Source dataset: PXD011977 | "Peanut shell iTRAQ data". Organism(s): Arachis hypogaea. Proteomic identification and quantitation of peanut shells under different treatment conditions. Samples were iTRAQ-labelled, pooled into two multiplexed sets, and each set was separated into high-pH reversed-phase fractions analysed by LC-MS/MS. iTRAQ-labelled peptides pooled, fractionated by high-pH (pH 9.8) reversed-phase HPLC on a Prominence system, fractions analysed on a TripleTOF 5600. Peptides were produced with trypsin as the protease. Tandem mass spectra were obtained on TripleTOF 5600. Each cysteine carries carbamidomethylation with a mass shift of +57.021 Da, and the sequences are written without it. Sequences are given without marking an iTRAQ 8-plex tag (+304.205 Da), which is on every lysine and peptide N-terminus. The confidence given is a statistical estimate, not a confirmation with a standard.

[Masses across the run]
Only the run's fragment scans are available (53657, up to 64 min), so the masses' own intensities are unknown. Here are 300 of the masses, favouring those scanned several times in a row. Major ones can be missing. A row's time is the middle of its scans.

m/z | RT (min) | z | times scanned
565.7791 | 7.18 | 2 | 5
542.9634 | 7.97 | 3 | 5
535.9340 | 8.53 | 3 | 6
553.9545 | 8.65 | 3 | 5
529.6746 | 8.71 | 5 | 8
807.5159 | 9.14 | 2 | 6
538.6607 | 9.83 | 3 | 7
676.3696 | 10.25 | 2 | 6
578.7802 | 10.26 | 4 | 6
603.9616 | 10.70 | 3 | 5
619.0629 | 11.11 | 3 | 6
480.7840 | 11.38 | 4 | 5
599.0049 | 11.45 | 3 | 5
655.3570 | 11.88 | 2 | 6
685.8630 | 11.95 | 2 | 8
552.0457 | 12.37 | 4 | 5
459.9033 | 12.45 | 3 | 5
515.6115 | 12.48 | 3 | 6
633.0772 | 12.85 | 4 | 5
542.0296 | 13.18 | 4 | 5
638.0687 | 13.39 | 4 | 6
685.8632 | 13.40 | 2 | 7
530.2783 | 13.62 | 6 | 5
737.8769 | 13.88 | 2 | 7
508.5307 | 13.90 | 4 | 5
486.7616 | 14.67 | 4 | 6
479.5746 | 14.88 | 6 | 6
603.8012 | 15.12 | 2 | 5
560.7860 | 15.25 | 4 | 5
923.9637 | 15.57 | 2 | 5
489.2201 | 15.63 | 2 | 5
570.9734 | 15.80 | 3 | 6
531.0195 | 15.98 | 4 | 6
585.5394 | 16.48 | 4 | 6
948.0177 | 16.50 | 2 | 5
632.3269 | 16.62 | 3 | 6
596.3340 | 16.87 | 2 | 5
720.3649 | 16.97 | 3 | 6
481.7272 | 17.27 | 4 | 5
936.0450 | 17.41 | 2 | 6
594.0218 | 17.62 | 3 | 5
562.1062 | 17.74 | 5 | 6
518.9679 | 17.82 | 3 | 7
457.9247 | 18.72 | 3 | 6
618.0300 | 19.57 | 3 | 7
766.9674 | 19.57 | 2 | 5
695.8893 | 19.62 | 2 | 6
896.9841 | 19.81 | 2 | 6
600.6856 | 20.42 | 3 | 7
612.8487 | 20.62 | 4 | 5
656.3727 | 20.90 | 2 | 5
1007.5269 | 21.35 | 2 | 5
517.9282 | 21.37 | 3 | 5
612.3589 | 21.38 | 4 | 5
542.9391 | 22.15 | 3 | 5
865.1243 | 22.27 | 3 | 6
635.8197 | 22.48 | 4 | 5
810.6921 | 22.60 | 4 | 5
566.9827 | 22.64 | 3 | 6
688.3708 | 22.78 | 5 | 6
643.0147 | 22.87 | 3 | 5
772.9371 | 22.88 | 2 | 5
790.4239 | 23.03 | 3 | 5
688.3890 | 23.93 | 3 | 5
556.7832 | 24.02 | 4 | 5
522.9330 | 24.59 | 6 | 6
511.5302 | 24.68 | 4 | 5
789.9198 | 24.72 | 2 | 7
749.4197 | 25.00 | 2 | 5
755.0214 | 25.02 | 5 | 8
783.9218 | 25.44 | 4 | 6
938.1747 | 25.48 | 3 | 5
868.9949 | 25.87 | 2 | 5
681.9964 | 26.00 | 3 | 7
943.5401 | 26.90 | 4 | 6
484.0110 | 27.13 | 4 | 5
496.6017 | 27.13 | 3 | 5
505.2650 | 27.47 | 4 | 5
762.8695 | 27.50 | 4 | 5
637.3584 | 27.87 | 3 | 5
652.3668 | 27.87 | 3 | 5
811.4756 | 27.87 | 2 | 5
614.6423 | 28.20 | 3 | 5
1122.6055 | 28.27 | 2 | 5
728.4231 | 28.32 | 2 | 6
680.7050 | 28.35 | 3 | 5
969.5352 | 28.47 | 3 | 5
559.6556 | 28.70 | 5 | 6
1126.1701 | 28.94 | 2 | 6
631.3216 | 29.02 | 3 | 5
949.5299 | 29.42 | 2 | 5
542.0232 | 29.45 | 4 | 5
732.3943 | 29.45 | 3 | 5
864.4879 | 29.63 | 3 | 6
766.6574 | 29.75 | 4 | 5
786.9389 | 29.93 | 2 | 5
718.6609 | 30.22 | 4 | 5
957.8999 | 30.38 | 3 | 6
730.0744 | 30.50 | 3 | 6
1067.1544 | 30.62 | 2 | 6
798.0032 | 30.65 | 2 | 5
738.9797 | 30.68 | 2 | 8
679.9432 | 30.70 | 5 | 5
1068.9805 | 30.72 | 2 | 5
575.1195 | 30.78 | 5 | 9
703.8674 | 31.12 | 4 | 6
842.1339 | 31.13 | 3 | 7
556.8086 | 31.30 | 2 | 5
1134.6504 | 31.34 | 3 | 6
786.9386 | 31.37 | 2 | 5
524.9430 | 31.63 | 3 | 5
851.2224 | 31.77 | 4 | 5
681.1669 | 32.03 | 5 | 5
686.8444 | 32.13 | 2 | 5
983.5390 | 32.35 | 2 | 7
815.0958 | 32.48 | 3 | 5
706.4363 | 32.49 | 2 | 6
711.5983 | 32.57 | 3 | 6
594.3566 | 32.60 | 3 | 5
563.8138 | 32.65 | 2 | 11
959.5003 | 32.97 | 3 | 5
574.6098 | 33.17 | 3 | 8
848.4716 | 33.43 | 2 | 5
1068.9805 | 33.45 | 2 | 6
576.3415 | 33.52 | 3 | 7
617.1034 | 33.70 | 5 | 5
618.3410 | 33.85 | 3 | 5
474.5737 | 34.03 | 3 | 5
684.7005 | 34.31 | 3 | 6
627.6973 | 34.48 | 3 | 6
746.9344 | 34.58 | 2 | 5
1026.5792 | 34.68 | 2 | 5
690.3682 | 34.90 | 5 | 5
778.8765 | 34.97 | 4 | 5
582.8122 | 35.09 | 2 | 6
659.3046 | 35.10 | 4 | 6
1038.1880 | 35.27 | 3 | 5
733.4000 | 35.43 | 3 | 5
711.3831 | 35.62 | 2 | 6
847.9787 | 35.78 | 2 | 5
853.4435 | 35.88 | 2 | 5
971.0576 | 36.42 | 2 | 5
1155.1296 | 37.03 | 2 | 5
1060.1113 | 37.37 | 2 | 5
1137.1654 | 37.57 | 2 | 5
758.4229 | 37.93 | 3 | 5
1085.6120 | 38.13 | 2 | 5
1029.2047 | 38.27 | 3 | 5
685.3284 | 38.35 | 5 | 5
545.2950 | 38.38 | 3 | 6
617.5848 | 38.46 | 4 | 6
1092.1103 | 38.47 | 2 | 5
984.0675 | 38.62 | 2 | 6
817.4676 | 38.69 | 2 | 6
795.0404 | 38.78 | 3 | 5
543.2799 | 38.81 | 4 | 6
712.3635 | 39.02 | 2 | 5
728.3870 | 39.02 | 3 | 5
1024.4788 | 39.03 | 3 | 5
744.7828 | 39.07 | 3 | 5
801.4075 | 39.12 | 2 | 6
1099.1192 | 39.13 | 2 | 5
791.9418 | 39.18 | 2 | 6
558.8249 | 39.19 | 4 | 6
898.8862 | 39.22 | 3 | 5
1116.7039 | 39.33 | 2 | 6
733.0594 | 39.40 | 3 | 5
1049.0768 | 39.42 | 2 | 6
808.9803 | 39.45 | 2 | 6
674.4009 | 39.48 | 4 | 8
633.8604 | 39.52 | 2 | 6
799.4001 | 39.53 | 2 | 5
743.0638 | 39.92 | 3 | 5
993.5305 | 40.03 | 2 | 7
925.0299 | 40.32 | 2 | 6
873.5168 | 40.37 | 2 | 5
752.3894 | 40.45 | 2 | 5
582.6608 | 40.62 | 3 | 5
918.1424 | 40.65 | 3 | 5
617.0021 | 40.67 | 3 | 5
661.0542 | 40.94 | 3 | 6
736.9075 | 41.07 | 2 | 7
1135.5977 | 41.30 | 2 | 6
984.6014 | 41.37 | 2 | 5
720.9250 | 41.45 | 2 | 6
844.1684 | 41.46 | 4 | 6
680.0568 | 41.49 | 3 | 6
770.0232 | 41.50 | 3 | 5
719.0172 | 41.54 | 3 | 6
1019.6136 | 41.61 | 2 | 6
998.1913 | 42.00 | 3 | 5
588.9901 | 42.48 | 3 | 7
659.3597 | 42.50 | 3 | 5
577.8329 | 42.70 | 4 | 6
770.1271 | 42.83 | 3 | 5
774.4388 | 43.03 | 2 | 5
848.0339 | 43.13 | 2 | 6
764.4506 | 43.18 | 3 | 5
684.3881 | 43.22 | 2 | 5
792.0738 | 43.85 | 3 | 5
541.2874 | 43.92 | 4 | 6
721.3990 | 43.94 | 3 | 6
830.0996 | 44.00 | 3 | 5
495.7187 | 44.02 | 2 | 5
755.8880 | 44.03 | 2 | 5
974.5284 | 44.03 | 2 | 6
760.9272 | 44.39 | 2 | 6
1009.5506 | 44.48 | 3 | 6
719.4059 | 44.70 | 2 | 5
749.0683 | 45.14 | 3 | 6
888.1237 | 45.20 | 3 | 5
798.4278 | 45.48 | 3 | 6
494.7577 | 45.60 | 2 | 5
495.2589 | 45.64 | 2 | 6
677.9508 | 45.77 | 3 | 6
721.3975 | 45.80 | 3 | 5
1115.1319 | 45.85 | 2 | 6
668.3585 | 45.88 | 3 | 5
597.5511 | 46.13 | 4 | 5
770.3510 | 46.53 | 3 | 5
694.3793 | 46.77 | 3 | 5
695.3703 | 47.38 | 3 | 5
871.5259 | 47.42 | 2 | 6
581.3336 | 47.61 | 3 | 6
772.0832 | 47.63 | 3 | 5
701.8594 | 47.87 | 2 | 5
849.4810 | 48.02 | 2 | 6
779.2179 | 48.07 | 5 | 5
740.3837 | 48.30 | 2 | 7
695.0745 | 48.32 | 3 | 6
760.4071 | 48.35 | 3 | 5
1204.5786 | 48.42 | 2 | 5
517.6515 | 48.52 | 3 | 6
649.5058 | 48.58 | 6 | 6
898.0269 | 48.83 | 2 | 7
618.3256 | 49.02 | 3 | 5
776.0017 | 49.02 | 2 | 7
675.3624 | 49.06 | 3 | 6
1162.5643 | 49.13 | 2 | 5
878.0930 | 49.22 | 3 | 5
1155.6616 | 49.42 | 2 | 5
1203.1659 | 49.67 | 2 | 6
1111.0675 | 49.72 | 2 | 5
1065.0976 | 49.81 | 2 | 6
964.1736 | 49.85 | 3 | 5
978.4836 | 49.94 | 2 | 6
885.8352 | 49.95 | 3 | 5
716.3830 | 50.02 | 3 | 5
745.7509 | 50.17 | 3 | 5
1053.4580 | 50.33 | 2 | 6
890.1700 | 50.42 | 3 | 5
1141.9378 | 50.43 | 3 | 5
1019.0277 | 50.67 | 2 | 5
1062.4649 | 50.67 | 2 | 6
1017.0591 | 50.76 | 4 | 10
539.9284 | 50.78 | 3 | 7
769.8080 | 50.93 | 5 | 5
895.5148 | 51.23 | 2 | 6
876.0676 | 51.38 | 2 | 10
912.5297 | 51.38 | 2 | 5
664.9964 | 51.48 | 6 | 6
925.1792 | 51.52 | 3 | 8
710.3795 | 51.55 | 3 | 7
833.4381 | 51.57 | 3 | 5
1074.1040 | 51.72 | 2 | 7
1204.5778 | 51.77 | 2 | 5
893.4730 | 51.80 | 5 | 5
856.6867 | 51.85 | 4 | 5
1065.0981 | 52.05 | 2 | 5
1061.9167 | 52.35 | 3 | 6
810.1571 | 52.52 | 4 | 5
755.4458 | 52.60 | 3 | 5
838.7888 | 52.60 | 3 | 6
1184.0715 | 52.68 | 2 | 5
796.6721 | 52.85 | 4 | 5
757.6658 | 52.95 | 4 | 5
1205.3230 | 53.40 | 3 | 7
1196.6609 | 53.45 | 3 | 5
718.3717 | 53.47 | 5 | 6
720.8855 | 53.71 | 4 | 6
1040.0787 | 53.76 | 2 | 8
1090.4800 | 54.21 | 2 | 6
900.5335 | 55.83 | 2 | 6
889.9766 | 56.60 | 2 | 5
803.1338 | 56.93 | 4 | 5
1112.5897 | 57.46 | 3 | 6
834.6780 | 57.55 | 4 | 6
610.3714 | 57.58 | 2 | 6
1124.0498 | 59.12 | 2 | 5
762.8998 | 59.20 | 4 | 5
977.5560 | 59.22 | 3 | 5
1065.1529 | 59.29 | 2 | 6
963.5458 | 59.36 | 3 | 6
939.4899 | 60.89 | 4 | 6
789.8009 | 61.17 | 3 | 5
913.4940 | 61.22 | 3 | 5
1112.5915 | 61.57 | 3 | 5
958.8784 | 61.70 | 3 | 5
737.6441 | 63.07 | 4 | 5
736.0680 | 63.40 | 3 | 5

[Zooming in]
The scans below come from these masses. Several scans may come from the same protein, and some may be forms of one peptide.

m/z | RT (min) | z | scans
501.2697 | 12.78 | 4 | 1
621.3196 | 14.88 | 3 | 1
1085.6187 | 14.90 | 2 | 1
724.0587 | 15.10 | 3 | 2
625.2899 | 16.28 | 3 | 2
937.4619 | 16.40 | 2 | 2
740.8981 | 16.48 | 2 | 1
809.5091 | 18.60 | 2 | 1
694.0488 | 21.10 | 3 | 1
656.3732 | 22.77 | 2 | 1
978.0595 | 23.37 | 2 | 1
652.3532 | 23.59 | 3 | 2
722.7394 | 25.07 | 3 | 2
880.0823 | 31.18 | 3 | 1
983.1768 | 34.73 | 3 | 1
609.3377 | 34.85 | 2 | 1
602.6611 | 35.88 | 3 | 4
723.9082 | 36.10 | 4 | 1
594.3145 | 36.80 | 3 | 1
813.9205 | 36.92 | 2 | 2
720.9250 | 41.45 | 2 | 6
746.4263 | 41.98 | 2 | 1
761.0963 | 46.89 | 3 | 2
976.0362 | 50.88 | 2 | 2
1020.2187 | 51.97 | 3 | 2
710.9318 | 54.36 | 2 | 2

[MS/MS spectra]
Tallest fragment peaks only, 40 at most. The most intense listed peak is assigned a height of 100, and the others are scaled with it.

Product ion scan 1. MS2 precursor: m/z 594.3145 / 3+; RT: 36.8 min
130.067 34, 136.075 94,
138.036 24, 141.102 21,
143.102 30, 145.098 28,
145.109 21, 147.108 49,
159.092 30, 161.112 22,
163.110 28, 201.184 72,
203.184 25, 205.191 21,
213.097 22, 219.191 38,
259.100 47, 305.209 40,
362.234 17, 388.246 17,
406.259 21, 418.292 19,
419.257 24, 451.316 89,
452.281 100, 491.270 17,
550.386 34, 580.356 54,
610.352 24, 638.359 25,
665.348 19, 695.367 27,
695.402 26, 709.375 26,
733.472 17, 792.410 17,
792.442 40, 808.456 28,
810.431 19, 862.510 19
Likeliest peptide: FWATYIDEK (prob. 99%)
Annotation:
immonium Y: 136.075
immonium W: 159.092
whole tag: 305.209
y1: 451.316
b1: 452.281
y2: 580.356
a2: 610.352
b2: 638.359
y8 2+: 665.348
b4-H2O: 792.442
y4: 808.456
b4: 810.431

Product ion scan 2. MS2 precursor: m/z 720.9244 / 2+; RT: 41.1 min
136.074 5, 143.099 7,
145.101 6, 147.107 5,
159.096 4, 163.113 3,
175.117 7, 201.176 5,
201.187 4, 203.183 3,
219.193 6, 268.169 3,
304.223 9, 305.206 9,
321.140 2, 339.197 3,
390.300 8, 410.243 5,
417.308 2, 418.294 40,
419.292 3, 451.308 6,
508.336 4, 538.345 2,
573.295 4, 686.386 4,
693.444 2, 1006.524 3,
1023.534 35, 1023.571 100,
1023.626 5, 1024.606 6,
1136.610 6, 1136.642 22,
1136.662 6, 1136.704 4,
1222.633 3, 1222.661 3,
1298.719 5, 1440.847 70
Likeliest peptide: LPGIAAYIYR (prob. 60%)
Annotation:
immonium Y: 136.074
y1: 175.117
a1: 390.300
PGIAA internal: 410.243
b1: 418.294
y9-NH3: 1006.524
y9: 1023.571
prec: 1440.847

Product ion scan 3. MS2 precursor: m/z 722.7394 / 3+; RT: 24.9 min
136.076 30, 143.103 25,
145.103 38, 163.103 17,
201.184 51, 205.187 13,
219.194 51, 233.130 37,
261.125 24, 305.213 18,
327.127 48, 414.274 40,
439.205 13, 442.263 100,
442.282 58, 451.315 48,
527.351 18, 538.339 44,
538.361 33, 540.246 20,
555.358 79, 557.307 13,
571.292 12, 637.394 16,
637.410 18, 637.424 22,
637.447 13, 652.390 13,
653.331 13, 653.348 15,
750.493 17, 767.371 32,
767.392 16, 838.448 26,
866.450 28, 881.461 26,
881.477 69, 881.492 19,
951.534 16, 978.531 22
Likeliest peptide: HLPNDPYFQLVSK (prob. 99%)
Annotation:
immonium Y: 136.076
whole tag: 305.213
PND internal: 327.127
a1: 414.274
b1: 442.263
y1: 451.315
a2: 527.351
b2: 555.358
b7 2+: 571.292
y3: 637.424
y4: 750.493
b5: 881.477
b6: 978.531

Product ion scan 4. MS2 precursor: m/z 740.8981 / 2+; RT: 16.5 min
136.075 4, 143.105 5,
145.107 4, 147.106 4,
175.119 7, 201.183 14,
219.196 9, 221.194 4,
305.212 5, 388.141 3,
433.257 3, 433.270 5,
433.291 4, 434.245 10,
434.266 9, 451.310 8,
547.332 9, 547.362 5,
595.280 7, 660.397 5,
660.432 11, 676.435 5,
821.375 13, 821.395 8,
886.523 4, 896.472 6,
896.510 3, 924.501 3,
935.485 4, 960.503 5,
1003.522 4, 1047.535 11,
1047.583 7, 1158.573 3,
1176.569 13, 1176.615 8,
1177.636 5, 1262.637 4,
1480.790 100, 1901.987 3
Likeliest peptide: ELIPEYQER (prob. 99%)
Annotation:
immonium Y: 136.075
y1: 175.119
whole tag: 305.212
b2: 547.332
y4: 595.280
b3: 660.432
y6: 821.375
b5: 886.523
y8: 1047.535
b7: 1177.636
prec: 1480.790

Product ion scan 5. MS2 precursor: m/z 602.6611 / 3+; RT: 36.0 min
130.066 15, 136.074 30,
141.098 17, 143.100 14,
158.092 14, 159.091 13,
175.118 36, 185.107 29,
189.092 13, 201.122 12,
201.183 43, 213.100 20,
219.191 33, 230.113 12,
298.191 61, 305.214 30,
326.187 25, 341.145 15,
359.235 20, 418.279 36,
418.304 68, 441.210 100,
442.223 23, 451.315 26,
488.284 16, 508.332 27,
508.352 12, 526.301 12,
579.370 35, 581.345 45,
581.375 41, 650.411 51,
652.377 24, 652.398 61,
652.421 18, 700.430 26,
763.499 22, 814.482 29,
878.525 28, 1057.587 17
Likeliest peptide: IYAPDQNVLEALR (prob. 99%)
Annotation:
immonium Y: 136.074
y1-NH3: 158.092
y1: 175.118
whole tag: 305.214
PDQ internal: 341.145
y3: 359.235
b1: 418.304
y4: 488.284
b3: 652.398
y6: 700.430
y7: 814.482

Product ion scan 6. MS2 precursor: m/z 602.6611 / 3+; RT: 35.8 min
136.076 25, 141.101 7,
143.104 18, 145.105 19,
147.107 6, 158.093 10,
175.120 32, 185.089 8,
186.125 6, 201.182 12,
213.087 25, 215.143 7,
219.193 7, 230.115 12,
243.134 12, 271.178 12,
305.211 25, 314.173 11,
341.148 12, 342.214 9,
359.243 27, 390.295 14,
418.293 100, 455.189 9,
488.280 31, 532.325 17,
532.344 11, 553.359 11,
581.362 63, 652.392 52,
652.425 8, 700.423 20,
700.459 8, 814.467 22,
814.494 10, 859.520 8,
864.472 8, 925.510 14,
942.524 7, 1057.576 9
Same precursor as scan 5 and at about the same time. The peaks in common include scan 5's b1, b3, y1, y3, y4, y6 and y7.
Likeliest peptide: IYAPDQNVLEALR (prob. 99%)
Annotation:
immonium Y: 136.076
y1-NH3: 158.093
y1: 175.120
PD-CO internal: 185.089
PD internal: 213.087
LE internal: 243.134
y2-NH3: 271.178
whole tag: 305.211
y3-NH3: 342.214
y3: 359.243
a1: 390.295
b1: 418.293
PDQN internal: 455.189
y4: 488.280
a2: 553.359
b2: 581.362
b3: 652.392
y6: 700.423
y7: 814.467
b5: 864.472
y8-NH3: 925.510
y8: 942.524
y9: 1057.576

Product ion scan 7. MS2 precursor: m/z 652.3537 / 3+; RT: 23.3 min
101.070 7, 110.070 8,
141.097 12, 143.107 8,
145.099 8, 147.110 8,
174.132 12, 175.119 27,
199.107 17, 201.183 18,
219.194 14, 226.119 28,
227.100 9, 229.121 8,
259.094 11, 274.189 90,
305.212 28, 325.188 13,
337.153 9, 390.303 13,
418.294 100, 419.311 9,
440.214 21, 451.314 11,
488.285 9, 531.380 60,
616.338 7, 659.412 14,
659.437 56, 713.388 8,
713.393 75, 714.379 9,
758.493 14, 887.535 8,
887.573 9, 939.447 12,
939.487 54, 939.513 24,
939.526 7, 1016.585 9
Likeliest peptide: IIQVEEPEPQVDVR (prob. 99%)
Annotation:
immonium Q: 101.070
y1: 175.119
EP-CO internal: 199.107
PQ internal: 226.119
EP internal: 227.100
EE internal: 259.094
y2: 274.189
whole tag: 305.212
PQV internal: 325.188
a1: 390.303
b1: 418.294
PQVD internal: 440.214
y4: 488.285
b2: 531.380
y5: 616.338
b3: 659.437
y6: 713.393
b4: 758.493
b5: 887.535
y8: 939.487
b6: 1016.585

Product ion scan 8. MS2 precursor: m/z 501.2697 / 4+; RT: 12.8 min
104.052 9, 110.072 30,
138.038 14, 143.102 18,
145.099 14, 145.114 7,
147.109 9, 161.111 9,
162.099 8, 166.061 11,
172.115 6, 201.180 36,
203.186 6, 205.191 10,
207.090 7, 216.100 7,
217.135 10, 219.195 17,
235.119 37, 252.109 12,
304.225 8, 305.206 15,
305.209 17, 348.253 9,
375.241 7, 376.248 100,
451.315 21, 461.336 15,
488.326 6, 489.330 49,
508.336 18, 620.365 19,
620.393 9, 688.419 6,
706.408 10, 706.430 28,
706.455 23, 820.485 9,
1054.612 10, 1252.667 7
Likeliest peptide: ALMLSNCSTMHK selected as M+1 (prob. 60%) or ALMLSN[+0.9840]CSTMHK (prob. 10%)
Either deamidation, or the instrument picked a heavier isotope.
Annotation (first sequence):
immonium M: 104.052
immonium H: 110.072
whole tag: 305.209
a1: 348.253
b1: 376.248
y1: 451.315
a2: 461.336
b2: 489.330
b3: 620.365
b5: 820.485

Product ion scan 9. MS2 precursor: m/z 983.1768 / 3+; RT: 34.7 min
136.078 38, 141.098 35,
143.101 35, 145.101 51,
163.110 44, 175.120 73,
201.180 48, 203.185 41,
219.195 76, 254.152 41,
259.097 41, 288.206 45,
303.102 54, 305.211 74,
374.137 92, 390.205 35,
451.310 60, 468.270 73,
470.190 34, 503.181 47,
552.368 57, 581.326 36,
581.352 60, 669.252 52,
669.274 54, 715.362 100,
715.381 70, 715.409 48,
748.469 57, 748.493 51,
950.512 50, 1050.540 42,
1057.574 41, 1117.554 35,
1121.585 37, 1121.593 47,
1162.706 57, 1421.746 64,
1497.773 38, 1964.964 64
Likeliest peptide: YLPQDEAVAAGLGADDGGLDPVESQR (prob. 90%)
Annotation:
immonium Y: 136.078
y1: 175.120
whole tag: 305.211
y3: 390.205
b1: 468.270
PQDE internal: 470.190
b2: 581.352
y6: 715.381
b6: 1050.540
b7: 1121.585

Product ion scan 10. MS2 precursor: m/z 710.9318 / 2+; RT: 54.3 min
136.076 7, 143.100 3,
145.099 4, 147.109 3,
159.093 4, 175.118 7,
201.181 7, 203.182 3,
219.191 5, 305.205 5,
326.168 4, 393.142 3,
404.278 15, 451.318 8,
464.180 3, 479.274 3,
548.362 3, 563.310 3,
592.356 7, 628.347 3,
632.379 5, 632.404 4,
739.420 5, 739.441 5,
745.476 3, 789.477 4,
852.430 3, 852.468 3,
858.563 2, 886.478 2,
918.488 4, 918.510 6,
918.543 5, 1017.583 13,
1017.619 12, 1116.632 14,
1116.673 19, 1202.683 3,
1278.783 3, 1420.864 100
Likeliest peptide: VVELISSTLR (prob. 99%)
Annotation:
y1: 175.118
b1: 404.278
y5: 563.310
b3: 632.379
b4: 745.476
y7: 789.477
b5: 858.563
y8: 918.510
y9: 1017.583
prec: 1420.864

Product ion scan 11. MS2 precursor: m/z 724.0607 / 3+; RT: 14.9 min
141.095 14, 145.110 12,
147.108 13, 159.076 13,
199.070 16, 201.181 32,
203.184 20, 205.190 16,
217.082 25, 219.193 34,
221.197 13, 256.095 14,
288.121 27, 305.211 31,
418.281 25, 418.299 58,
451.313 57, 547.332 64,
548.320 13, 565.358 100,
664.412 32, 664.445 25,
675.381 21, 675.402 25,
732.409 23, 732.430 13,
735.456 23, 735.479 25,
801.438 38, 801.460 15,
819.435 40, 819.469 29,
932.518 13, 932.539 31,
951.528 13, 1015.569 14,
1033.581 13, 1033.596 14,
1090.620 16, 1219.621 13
Likeliest peptide: LEQGSLTGESEAVNK (prob. 99%)
Annotation:
TG internal: 159.076
ES-H2O internal: 199.070
ES internal: 217.082
whole tag: 305.211
b1: 418.299
y1: 451.313
b2: 547.332
y2: 565.358
b3: 675.402
b4: 732.409
y4: 735.456
b5-H2O: 801.438
b5: 819.435
b6: 932.539
y6: 951.528
b7-H2O: 1015.569
b7: 1033.581
b8: 1090.620
b9: 1219.621

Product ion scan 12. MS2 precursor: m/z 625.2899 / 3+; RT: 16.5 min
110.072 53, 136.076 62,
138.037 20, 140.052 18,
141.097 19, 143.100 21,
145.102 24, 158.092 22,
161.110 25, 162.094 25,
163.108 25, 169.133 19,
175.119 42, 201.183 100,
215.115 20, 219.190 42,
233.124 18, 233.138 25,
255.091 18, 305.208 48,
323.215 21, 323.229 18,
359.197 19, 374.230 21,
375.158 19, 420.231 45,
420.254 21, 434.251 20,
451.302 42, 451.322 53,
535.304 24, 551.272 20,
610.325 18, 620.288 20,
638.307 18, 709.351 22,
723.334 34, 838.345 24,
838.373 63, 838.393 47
Likeliest peptide: DMSAEVVDSNPYSR (prob. 99%)
Annotation:
immonium Y: 136.076
y1-NH3: 158.092
y1: 175.119
b2: 551.272
a3: 610.325
b3: 638.307
b4: 709.351
y6: 723.334
y7: 838.373
b5: 838.393

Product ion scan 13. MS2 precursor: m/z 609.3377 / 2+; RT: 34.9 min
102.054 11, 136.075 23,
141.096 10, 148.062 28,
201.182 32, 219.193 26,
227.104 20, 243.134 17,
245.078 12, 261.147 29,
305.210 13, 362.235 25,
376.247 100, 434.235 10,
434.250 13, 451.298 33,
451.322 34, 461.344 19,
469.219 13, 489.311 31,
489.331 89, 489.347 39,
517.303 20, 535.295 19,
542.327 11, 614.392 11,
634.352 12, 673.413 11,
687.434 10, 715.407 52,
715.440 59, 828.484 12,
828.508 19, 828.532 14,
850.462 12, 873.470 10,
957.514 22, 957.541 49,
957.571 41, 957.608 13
Likeliest peptide: ALPELEIE (prob. 99%)
Annotation:
immonium E: 102.054
y1: 148.062
y2-H2O: 243.134
y2: 261.147
whole tag: 305.210
b1: 376.247
a2: 461.344
b2: 489.331
a4: 687.434
b4: 715.440
b5: 828.508
b6: 957.541

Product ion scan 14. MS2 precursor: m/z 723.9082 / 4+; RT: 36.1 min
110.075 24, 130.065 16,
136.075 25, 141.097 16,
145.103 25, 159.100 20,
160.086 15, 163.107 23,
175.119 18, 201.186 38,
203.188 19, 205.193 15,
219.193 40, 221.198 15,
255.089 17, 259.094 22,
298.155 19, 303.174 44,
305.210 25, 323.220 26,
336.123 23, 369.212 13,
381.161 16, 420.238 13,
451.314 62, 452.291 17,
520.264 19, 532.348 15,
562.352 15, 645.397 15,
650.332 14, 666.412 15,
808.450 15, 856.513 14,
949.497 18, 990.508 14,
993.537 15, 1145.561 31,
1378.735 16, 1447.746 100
Likeliest peptide: KNLTEYLLSEDAVADGGGK (prob. 60%)
Annotation:
immonium Y: 136.075
whole tag: 305.210
y5 2+: 369.212
y1: 451.314
y6: 808.450
b12 2+: 993.537

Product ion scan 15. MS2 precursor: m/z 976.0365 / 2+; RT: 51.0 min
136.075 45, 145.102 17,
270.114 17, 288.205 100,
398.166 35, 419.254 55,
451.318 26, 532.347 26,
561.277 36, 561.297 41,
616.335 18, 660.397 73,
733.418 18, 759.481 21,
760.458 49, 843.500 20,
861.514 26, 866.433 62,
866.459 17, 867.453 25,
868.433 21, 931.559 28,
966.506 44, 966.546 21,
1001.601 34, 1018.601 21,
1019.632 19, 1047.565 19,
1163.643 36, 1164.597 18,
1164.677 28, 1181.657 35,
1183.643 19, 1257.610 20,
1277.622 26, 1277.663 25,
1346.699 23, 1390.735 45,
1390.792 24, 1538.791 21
Likeliest peptide: EWLQSVTELPSSSAL (prob. 90%)
Annotation:
y6: 561.297
b3: 733.418
b6: 1047.565
b8: 1277.663
b9: 1390.735

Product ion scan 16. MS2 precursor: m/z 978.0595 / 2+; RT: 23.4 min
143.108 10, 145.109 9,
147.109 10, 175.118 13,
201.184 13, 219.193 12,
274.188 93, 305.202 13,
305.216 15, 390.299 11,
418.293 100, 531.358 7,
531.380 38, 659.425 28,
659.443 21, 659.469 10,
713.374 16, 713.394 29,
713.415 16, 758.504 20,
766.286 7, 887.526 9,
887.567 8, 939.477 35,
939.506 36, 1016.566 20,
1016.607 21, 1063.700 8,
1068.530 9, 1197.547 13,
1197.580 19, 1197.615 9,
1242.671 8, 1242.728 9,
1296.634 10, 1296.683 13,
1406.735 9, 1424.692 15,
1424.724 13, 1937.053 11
Same neutral mass as scan 7, at another charge and at about the same time. The peaks in common include scan 7's b2, b3, b4, b6, y1, y2, y6 and y8.
Likeliest peptide: IIQVEEPEPQVDVR (prob. 99%)
Annotation:
y1: 175.118
y2: 274.188
a1: 390.299
b1: 418.293
b2: 531.380
b3: 659.443
y6: 713.394
b4: 758.504
b5: 887.567
y8: 939.477
b6: 1016.607
y9: 1068.530
y10: 1197.580
b8: 1242.671
y11: 1296.634
y12: 1424.692

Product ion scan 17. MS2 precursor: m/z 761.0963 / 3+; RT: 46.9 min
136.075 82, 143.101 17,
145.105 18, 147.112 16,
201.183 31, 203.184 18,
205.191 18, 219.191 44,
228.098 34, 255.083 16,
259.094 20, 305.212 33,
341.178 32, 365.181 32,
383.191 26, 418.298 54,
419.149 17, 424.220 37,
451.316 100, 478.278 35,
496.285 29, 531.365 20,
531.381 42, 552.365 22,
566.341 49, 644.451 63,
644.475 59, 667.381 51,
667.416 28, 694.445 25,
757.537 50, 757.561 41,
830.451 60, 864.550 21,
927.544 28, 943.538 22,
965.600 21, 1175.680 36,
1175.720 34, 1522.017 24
Likeliest peptide: LLLITN[+0.9840]SDYLYTDK (prob. 95%)
Annotation:
immonium Y: 136.075
whole tag: 305.212
b1: 418.298
y1: 451.316
b2: 531.381
y2: 566.341
b3: 644.475
y3: 667.381
b4: 757.537
y4: 830.451
y5: 943.538
b8: 1175.680

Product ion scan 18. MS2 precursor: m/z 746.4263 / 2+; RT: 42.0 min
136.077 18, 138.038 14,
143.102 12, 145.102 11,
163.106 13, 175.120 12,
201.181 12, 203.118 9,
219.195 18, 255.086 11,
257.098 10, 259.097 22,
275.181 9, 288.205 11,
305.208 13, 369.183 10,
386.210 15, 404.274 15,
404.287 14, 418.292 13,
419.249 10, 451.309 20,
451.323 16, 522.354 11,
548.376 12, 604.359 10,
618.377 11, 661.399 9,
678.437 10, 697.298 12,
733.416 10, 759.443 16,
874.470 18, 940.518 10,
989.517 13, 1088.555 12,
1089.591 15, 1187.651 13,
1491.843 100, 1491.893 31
Likeliest peptide: VVN[+0.9840]DIIFGPGR (prob. 99%)
Annotation:
y1: 175.120
y4-NH3: 369.183
y4: 386.210
b1: 404.287
b3: 618.377
b4: 733.416
y7: 759.443
y8: 874.470
y9: 989.517
y10: 1088.555
prec: 1491.843

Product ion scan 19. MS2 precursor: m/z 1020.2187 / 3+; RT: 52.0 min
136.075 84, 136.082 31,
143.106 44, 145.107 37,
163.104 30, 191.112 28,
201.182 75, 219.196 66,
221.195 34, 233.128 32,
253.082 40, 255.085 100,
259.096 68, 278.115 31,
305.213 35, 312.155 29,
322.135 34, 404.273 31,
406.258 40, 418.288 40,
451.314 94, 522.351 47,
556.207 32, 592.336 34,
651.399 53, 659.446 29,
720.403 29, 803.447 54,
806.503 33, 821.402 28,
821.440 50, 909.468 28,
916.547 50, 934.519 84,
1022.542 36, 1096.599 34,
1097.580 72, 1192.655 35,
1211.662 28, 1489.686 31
Likeliest peptide: TWQTIYNYDITYGLLEEEAK (prob. 99%)
Annotation:
immonium Y: 136.075
TYG internal: 322.135
b1: 406.258
y1: 451.314
y2: 522.351
b2: 592.336
y3: 651.399
b3: 720.403
b4: 821.440
y5: 909.468
b5: 934.519
y6: 1022.542
b6: 1097.580
y8: 1192.655
b9: 1489.686

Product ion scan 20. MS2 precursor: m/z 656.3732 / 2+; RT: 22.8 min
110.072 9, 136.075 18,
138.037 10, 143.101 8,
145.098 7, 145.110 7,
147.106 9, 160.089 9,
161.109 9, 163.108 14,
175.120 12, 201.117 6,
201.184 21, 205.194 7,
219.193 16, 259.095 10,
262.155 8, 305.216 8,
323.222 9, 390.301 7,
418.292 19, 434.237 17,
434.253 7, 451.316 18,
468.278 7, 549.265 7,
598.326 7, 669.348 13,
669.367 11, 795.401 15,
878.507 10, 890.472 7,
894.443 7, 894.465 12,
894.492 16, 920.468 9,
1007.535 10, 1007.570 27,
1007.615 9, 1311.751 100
Likeliest peptide: LVFVDTASR (prob. 99%)
Annotation:
y1: 175.120
y2: 262.155
whole tag: 305.216
a1: 390.301
b1: 418.292
y4: 434.237
y5: 549.265
y7: 795.401
y8: 894.465

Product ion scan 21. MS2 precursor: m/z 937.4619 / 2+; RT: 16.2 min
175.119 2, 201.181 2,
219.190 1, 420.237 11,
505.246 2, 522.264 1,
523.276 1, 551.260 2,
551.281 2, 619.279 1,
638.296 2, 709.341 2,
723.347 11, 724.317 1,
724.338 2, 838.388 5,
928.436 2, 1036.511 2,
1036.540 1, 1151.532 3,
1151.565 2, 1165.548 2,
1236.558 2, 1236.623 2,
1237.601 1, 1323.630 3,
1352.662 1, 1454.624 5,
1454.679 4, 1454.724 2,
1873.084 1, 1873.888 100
Same neutral mass as scan 12, at another charge and at about the same time. Shared peaks include scan 12's b2, b4, b5, y1 and y6.
Likeliest peptide: DMSAEVVDSNPYSR (prob. 99%)
Annotation:
y1: 175.119
b1: 420.237
y4-NH3: 505.246
y4: 522.264
a2: 523.276
b2: 551.281
y5-NH3: 619.279
b4: 709.341
y6: 723.347
b5: 838.388
prec-H2O 2+: 928.436
y9: 1036.511
b7: 1036.540
b8: 1151.565
y10: 1165.548
y12: 1323.630
y13: 1454.679
prec: 1873.888

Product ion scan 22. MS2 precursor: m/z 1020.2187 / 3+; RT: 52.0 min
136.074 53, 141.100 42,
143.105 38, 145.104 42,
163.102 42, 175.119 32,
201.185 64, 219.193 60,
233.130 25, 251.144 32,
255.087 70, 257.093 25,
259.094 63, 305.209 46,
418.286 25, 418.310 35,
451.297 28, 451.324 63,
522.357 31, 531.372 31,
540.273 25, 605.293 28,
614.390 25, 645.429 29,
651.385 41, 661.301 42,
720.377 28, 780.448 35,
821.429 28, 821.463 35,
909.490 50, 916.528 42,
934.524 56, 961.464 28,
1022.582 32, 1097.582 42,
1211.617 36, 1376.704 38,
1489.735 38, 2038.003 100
The same precursor as scan 19 and at about the same time. Recurring here: that scan's b5, b6, y1 and y2.
Likeliest peptide: TWQTIYNYDITYGLLEEEAK (prob. 90%)
Annotation:
immonium Y: 136.074
y1: 451.324
y2: 522.357
y10-NH3 2+: 720.377
y4: 780.448
b4: 821.463
y5: 909.490
b5-H2O: 916.528
b5: 934.524
y6: 1022.582
b6: 1097.582
b7: 1211.617
b9: 1489.735

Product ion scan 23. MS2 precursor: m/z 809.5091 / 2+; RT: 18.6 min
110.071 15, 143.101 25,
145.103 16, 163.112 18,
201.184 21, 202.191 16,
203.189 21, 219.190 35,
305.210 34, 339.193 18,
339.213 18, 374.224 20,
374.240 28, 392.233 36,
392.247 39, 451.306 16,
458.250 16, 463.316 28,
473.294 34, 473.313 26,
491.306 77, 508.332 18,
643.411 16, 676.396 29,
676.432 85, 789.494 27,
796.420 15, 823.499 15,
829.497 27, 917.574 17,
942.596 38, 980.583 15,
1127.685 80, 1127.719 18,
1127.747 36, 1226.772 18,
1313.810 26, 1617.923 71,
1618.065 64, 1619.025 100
Likeliest peptide: SVPIQLPAGK (prob. 99%)
Annotation:
b1: 392.247
a2: 463.316
b2-H2O: 473.294
b2: 491.306
y2: 508.332
y4: 676.432
b5: 829.497
y6: 917.574
b6: 942.596
y8: 1127.719
y9: 1226.772

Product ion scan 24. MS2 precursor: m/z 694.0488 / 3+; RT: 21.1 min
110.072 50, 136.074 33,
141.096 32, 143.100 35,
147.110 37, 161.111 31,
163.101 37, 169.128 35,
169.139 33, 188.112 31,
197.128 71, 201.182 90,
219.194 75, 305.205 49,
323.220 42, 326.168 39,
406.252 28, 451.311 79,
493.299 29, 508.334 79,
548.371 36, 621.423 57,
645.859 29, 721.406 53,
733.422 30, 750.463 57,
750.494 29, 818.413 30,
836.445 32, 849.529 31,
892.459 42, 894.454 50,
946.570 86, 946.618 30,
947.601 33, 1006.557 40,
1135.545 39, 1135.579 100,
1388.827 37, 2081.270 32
Likeliest peptide: TSIDNGLEPVEIKG (prob. 99%)
Annotation:
EPV internal: 326.168
b1: 406.252
b2: 493.299
y2: 508.334
y3: 621.423
b4: 721.406
y4-NH3: 733.422
y4: 750.463
b5-NH3: 818.413
y5: 849.529
b6: 892.459
y6: 946.570

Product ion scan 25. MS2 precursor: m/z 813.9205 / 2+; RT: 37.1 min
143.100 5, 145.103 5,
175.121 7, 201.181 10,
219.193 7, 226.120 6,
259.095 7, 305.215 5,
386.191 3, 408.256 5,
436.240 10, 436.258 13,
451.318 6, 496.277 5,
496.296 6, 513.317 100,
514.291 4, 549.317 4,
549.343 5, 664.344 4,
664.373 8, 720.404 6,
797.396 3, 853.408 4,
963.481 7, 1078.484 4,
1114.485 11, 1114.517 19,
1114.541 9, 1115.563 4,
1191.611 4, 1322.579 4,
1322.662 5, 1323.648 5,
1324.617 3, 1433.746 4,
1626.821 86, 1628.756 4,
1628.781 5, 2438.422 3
Likeliest peptide: MLDMGFDPQIR (prob. 99%)
Annotation:
y1: 175.121
PQ internal: 226.120
whole tag: 305.215
a1: 408.256
b1: 436.258
y4-NH3: 496.296
y4: 513.317
b2: 549.343
b3: 664.373
y8: 963.481
b7: 1114.517
y10: 1191.611

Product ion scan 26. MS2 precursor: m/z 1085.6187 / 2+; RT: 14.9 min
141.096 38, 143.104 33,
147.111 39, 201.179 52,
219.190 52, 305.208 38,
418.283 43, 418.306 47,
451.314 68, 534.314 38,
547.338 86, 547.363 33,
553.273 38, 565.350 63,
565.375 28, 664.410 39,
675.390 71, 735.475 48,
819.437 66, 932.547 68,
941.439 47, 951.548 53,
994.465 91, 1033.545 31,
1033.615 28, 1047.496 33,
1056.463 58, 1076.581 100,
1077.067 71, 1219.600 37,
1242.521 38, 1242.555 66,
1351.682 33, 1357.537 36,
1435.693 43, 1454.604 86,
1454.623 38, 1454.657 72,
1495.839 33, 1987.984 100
Same neutral mass as scan 11, at another charge and at about the same time. Shared peaks include that scan's b2, b3, b5, b6, y1, y2 and y6.
Likeliest peptide: LEQGSLTGESEAVNK (prob. 99%)
Annotation:
y1: 451.314
b2: 547.338
y2: 565.350
b3: 675.390
y4: 735.475
b5: 819.437
b6: 932.547
y6: 951.548
prec-H2O 2+: 1076.581
prec-NH3 2+: 1077.067
b11: 1435.693

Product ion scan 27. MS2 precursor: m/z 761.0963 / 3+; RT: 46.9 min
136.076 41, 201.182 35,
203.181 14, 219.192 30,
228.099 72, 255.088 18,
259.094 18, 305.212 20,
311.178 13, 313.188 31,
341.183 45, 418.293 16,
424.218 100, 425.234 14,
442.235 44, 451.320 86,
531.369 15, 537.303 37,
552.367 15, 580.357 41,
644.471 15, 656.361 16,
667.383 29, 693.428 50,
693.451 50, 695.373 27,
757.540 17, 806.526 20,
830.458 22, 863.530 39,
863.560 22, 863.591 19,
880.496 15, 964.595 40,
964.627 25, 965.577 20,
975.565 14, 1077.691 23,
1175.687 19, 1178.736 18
Same precursor as scan 17 and at about the same time. Recurring here: that scan's b1, b3, b4, b8, y1, y3 and y4.
Likeliest peptide: LLLITN[+0.9840]SDYLYTDK (prob. 90%)
Annotation:
immonium Y: 136.076
whole tag: 305.212
b1: 418.293
y1: 451.320
b3: 644.471
y3: 667.383
b4: 757.540
y4: 830.458
b8: 1175.687

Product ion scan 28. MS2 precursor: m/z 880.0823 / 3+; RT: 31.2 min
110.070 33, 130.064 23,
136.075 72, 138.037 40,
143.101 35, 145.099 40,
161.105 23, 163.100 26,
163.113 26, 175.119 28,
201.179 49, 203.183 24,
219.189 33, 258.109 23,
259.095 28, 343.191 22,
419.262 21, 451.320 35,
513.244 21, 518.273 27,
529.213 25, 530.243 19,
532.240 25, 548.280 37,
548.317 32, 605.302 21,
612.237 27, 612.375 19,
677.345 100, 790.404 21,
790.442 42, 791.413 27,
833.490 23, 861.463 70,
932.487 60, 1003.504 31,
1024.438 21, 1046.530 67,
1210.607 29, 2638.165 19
Likeliest peptide: NEELAANYLLDHM[+15.9949]HEFDEQ (prob. 90%)
Annotation:
immonium H: 110.070
immonium Y: 136.075
y2-H2O: 258.109
y2-NH3: 259.095
b1: 419.262
b3: 677.345
b5: 861.463
b6: 932.487
b7: 1046.530

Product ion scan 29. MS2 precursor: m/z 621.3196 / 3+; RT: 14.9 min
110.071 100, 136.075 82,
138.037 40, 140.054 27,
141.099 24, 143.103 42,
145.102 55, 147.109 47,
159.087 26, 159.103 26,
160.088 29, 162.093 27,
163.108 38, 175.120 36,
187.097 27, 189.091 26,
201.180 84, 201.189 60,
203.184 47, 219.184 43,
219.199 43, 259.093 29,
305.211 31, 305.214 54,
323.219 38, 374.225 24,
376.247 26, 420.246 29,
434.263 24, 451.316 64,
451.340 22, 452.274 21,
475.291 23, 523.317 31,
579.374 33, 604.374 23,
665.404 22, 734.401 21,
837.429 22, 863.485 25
Likeliest peptide: FAAANGYPEDAK (prob. 90%)
Annotation:
immonium Y: 136.075
whole tag: 305.211
y1: 451.316
b1: 452.274
b2: 523.317
b4: 665.404
y5: 863.485

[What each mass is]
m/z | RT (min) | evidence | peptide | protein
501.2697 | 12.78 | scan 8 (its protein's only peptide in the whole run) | ALMLSNCSTMHK selected as M+1 (uncertain) | F-box/FBD/LRR-repeat protein (A0A6B9V608), if the peptide is right (rests on one peptide)
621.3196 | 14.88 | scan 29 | FAAANGYPEDAK | a variant or close relative of Uncharacterized protein (A0A444XBX5)
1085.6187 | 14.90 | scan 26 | LEQGSLTGESEAVNK | P-type Ca(2+) transporter (A0A445CJB1)
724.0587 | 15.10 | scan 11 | LEQGSLTGESEAVNK | P-type Ca(2+) transporter (A0A445CJB1)
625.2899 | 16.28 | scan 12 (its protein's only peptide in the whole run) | DMSAEVVDSNPYSR | Ubiquitin-like modifier-activating enzyme 5 (A0A444XBY6) (rests on one peptide)
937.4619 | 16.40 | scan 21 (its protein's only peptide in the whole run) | DMSAEVVDSNPYSR | Ubiquitin-like modifier-activating enzyme 5 (A0A444XBY6) (rests on one peptide)
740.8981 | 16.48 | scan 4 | ELIPEYQER | Citrate synthase (A0A444Y174)
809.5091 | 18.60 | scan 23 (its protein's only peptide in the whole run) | SVPIQLPAGK | CTLH domain-containing protein (A0A444YJL3) (rests on one peptide)
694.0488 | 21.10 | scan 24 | TSIDNGLEPVEIKG | Uncharacterized protein (A0A444XBX5)
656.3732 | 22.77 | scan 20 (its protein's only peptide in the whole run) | LVFVDTASR | Acyl-activating enzyme 5, peroxisomal (A0A445C6T5) (rests on one peptide)
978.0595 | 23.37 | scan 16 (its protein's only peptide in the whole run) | IIQVEEPEPQVDVR | Trafficking protein particle complex subunit 11 domain-containing protein (A0A445EU04) (rests on one peptide)
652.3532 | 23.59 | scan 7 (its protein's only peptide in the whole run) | IIQVEEPEPQVDVR | Trafficking protein particle complex subunit 11 domain-containing protein (A0A445EU04) (rests on one peptide)
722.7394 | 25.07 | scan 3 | HLPNDPYFQLVSK | Citrate synthase (A0A444Y174)
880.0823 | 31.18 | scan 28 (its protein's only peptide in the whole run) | NEELAANYLLDHM[+15.9949]HEFDEQ | Ubiquitin receptor RAD23 (A0A445BEN5) (rests on one peptide)
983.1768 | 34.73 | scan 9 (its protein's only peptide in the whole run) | YLPQDEAVAAGLGADDGGLDPVESQR | Uncharacterized protein (A0A445C8A2) (rests on one peptide)
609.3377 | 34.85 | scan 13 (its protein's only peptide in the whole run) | ALPELEIE | Transmembrane protein (A0A445ECC4) (rests on one peptide)
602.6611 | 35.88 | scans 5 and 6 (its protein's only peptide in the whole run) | IYAPDQNVLEALR | a variant or close relative of glucan endo-1,3-beta-D-glucosidase (A0A444YHM1) (rests on one peptide)
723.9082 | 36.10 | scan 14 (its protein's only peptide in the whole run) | KNLTEYLLSEDAVADGGGK (uncertain) | NB-ARC domain-containing protein (A0A445ALU9), if the peptide is right (rests on one peptide)
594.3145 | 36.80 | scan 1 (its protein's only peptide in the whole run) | FWATYIDEK | glutathione transferase (A0A444ZV31) (rests on one peptide)
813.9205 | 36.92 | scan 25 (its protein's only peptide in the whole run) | MLDMGFDPQIR | RNA helicase (A0A445BUS5) (rests on one peptide)
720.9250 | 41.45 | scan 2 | LPGIAAYIYR (uncertain) | Citrate synthase (A0A444Y174), if the peptide is right
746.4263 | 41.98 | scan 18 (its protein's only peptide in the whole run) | VVN[+0.9840]DIIFGPGR | FAM86 N-terminal domain-containing protein (A0A445CNL7) (rests on one peptide)
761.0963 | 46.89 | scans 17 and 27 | LLLITN[+0.9840]SDYLYTDK | 5'-nucleotidase domain-containing protein (A0A445EKR7)
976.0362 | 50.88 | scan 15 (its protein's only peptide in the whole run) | EWLQSVTELPSSSAL | Survival protein SurE-like phosphatase/nucleotidase domain-containing protein (A0A445D7M5) (rests on one peptide)
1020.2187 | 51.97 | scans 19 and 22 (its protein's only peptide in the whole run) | TWQTIYNYDITYGLLEEEAK | Beta-hexosaminidase (A0A444Y171) (rests on one peptide)
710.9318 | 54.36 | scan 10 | VVELISSTLR | P-type Ca(2+) transporter (A0A445CJB1)

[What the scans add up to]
- Scans 3 and 4: 2 peptides of Citrate synthase (Ahy_B08g090967, A0A444Y174). These scans cover residues 46-54 and 374-386 of its 470 residues. Scan 2 may belong here too.
- Scans 10, 11 and 26: 2 peptides of P-type Ca(2+) transporter (Ahy_A06g026061, A0A445CJB1). These scans cover residues 190-214 of its 1062 residues.
- Scans 24 and 29: 2 peptides of Uncharacterized protein (Ahy_B09g094600, A0A444XBX5) or of its close relatives.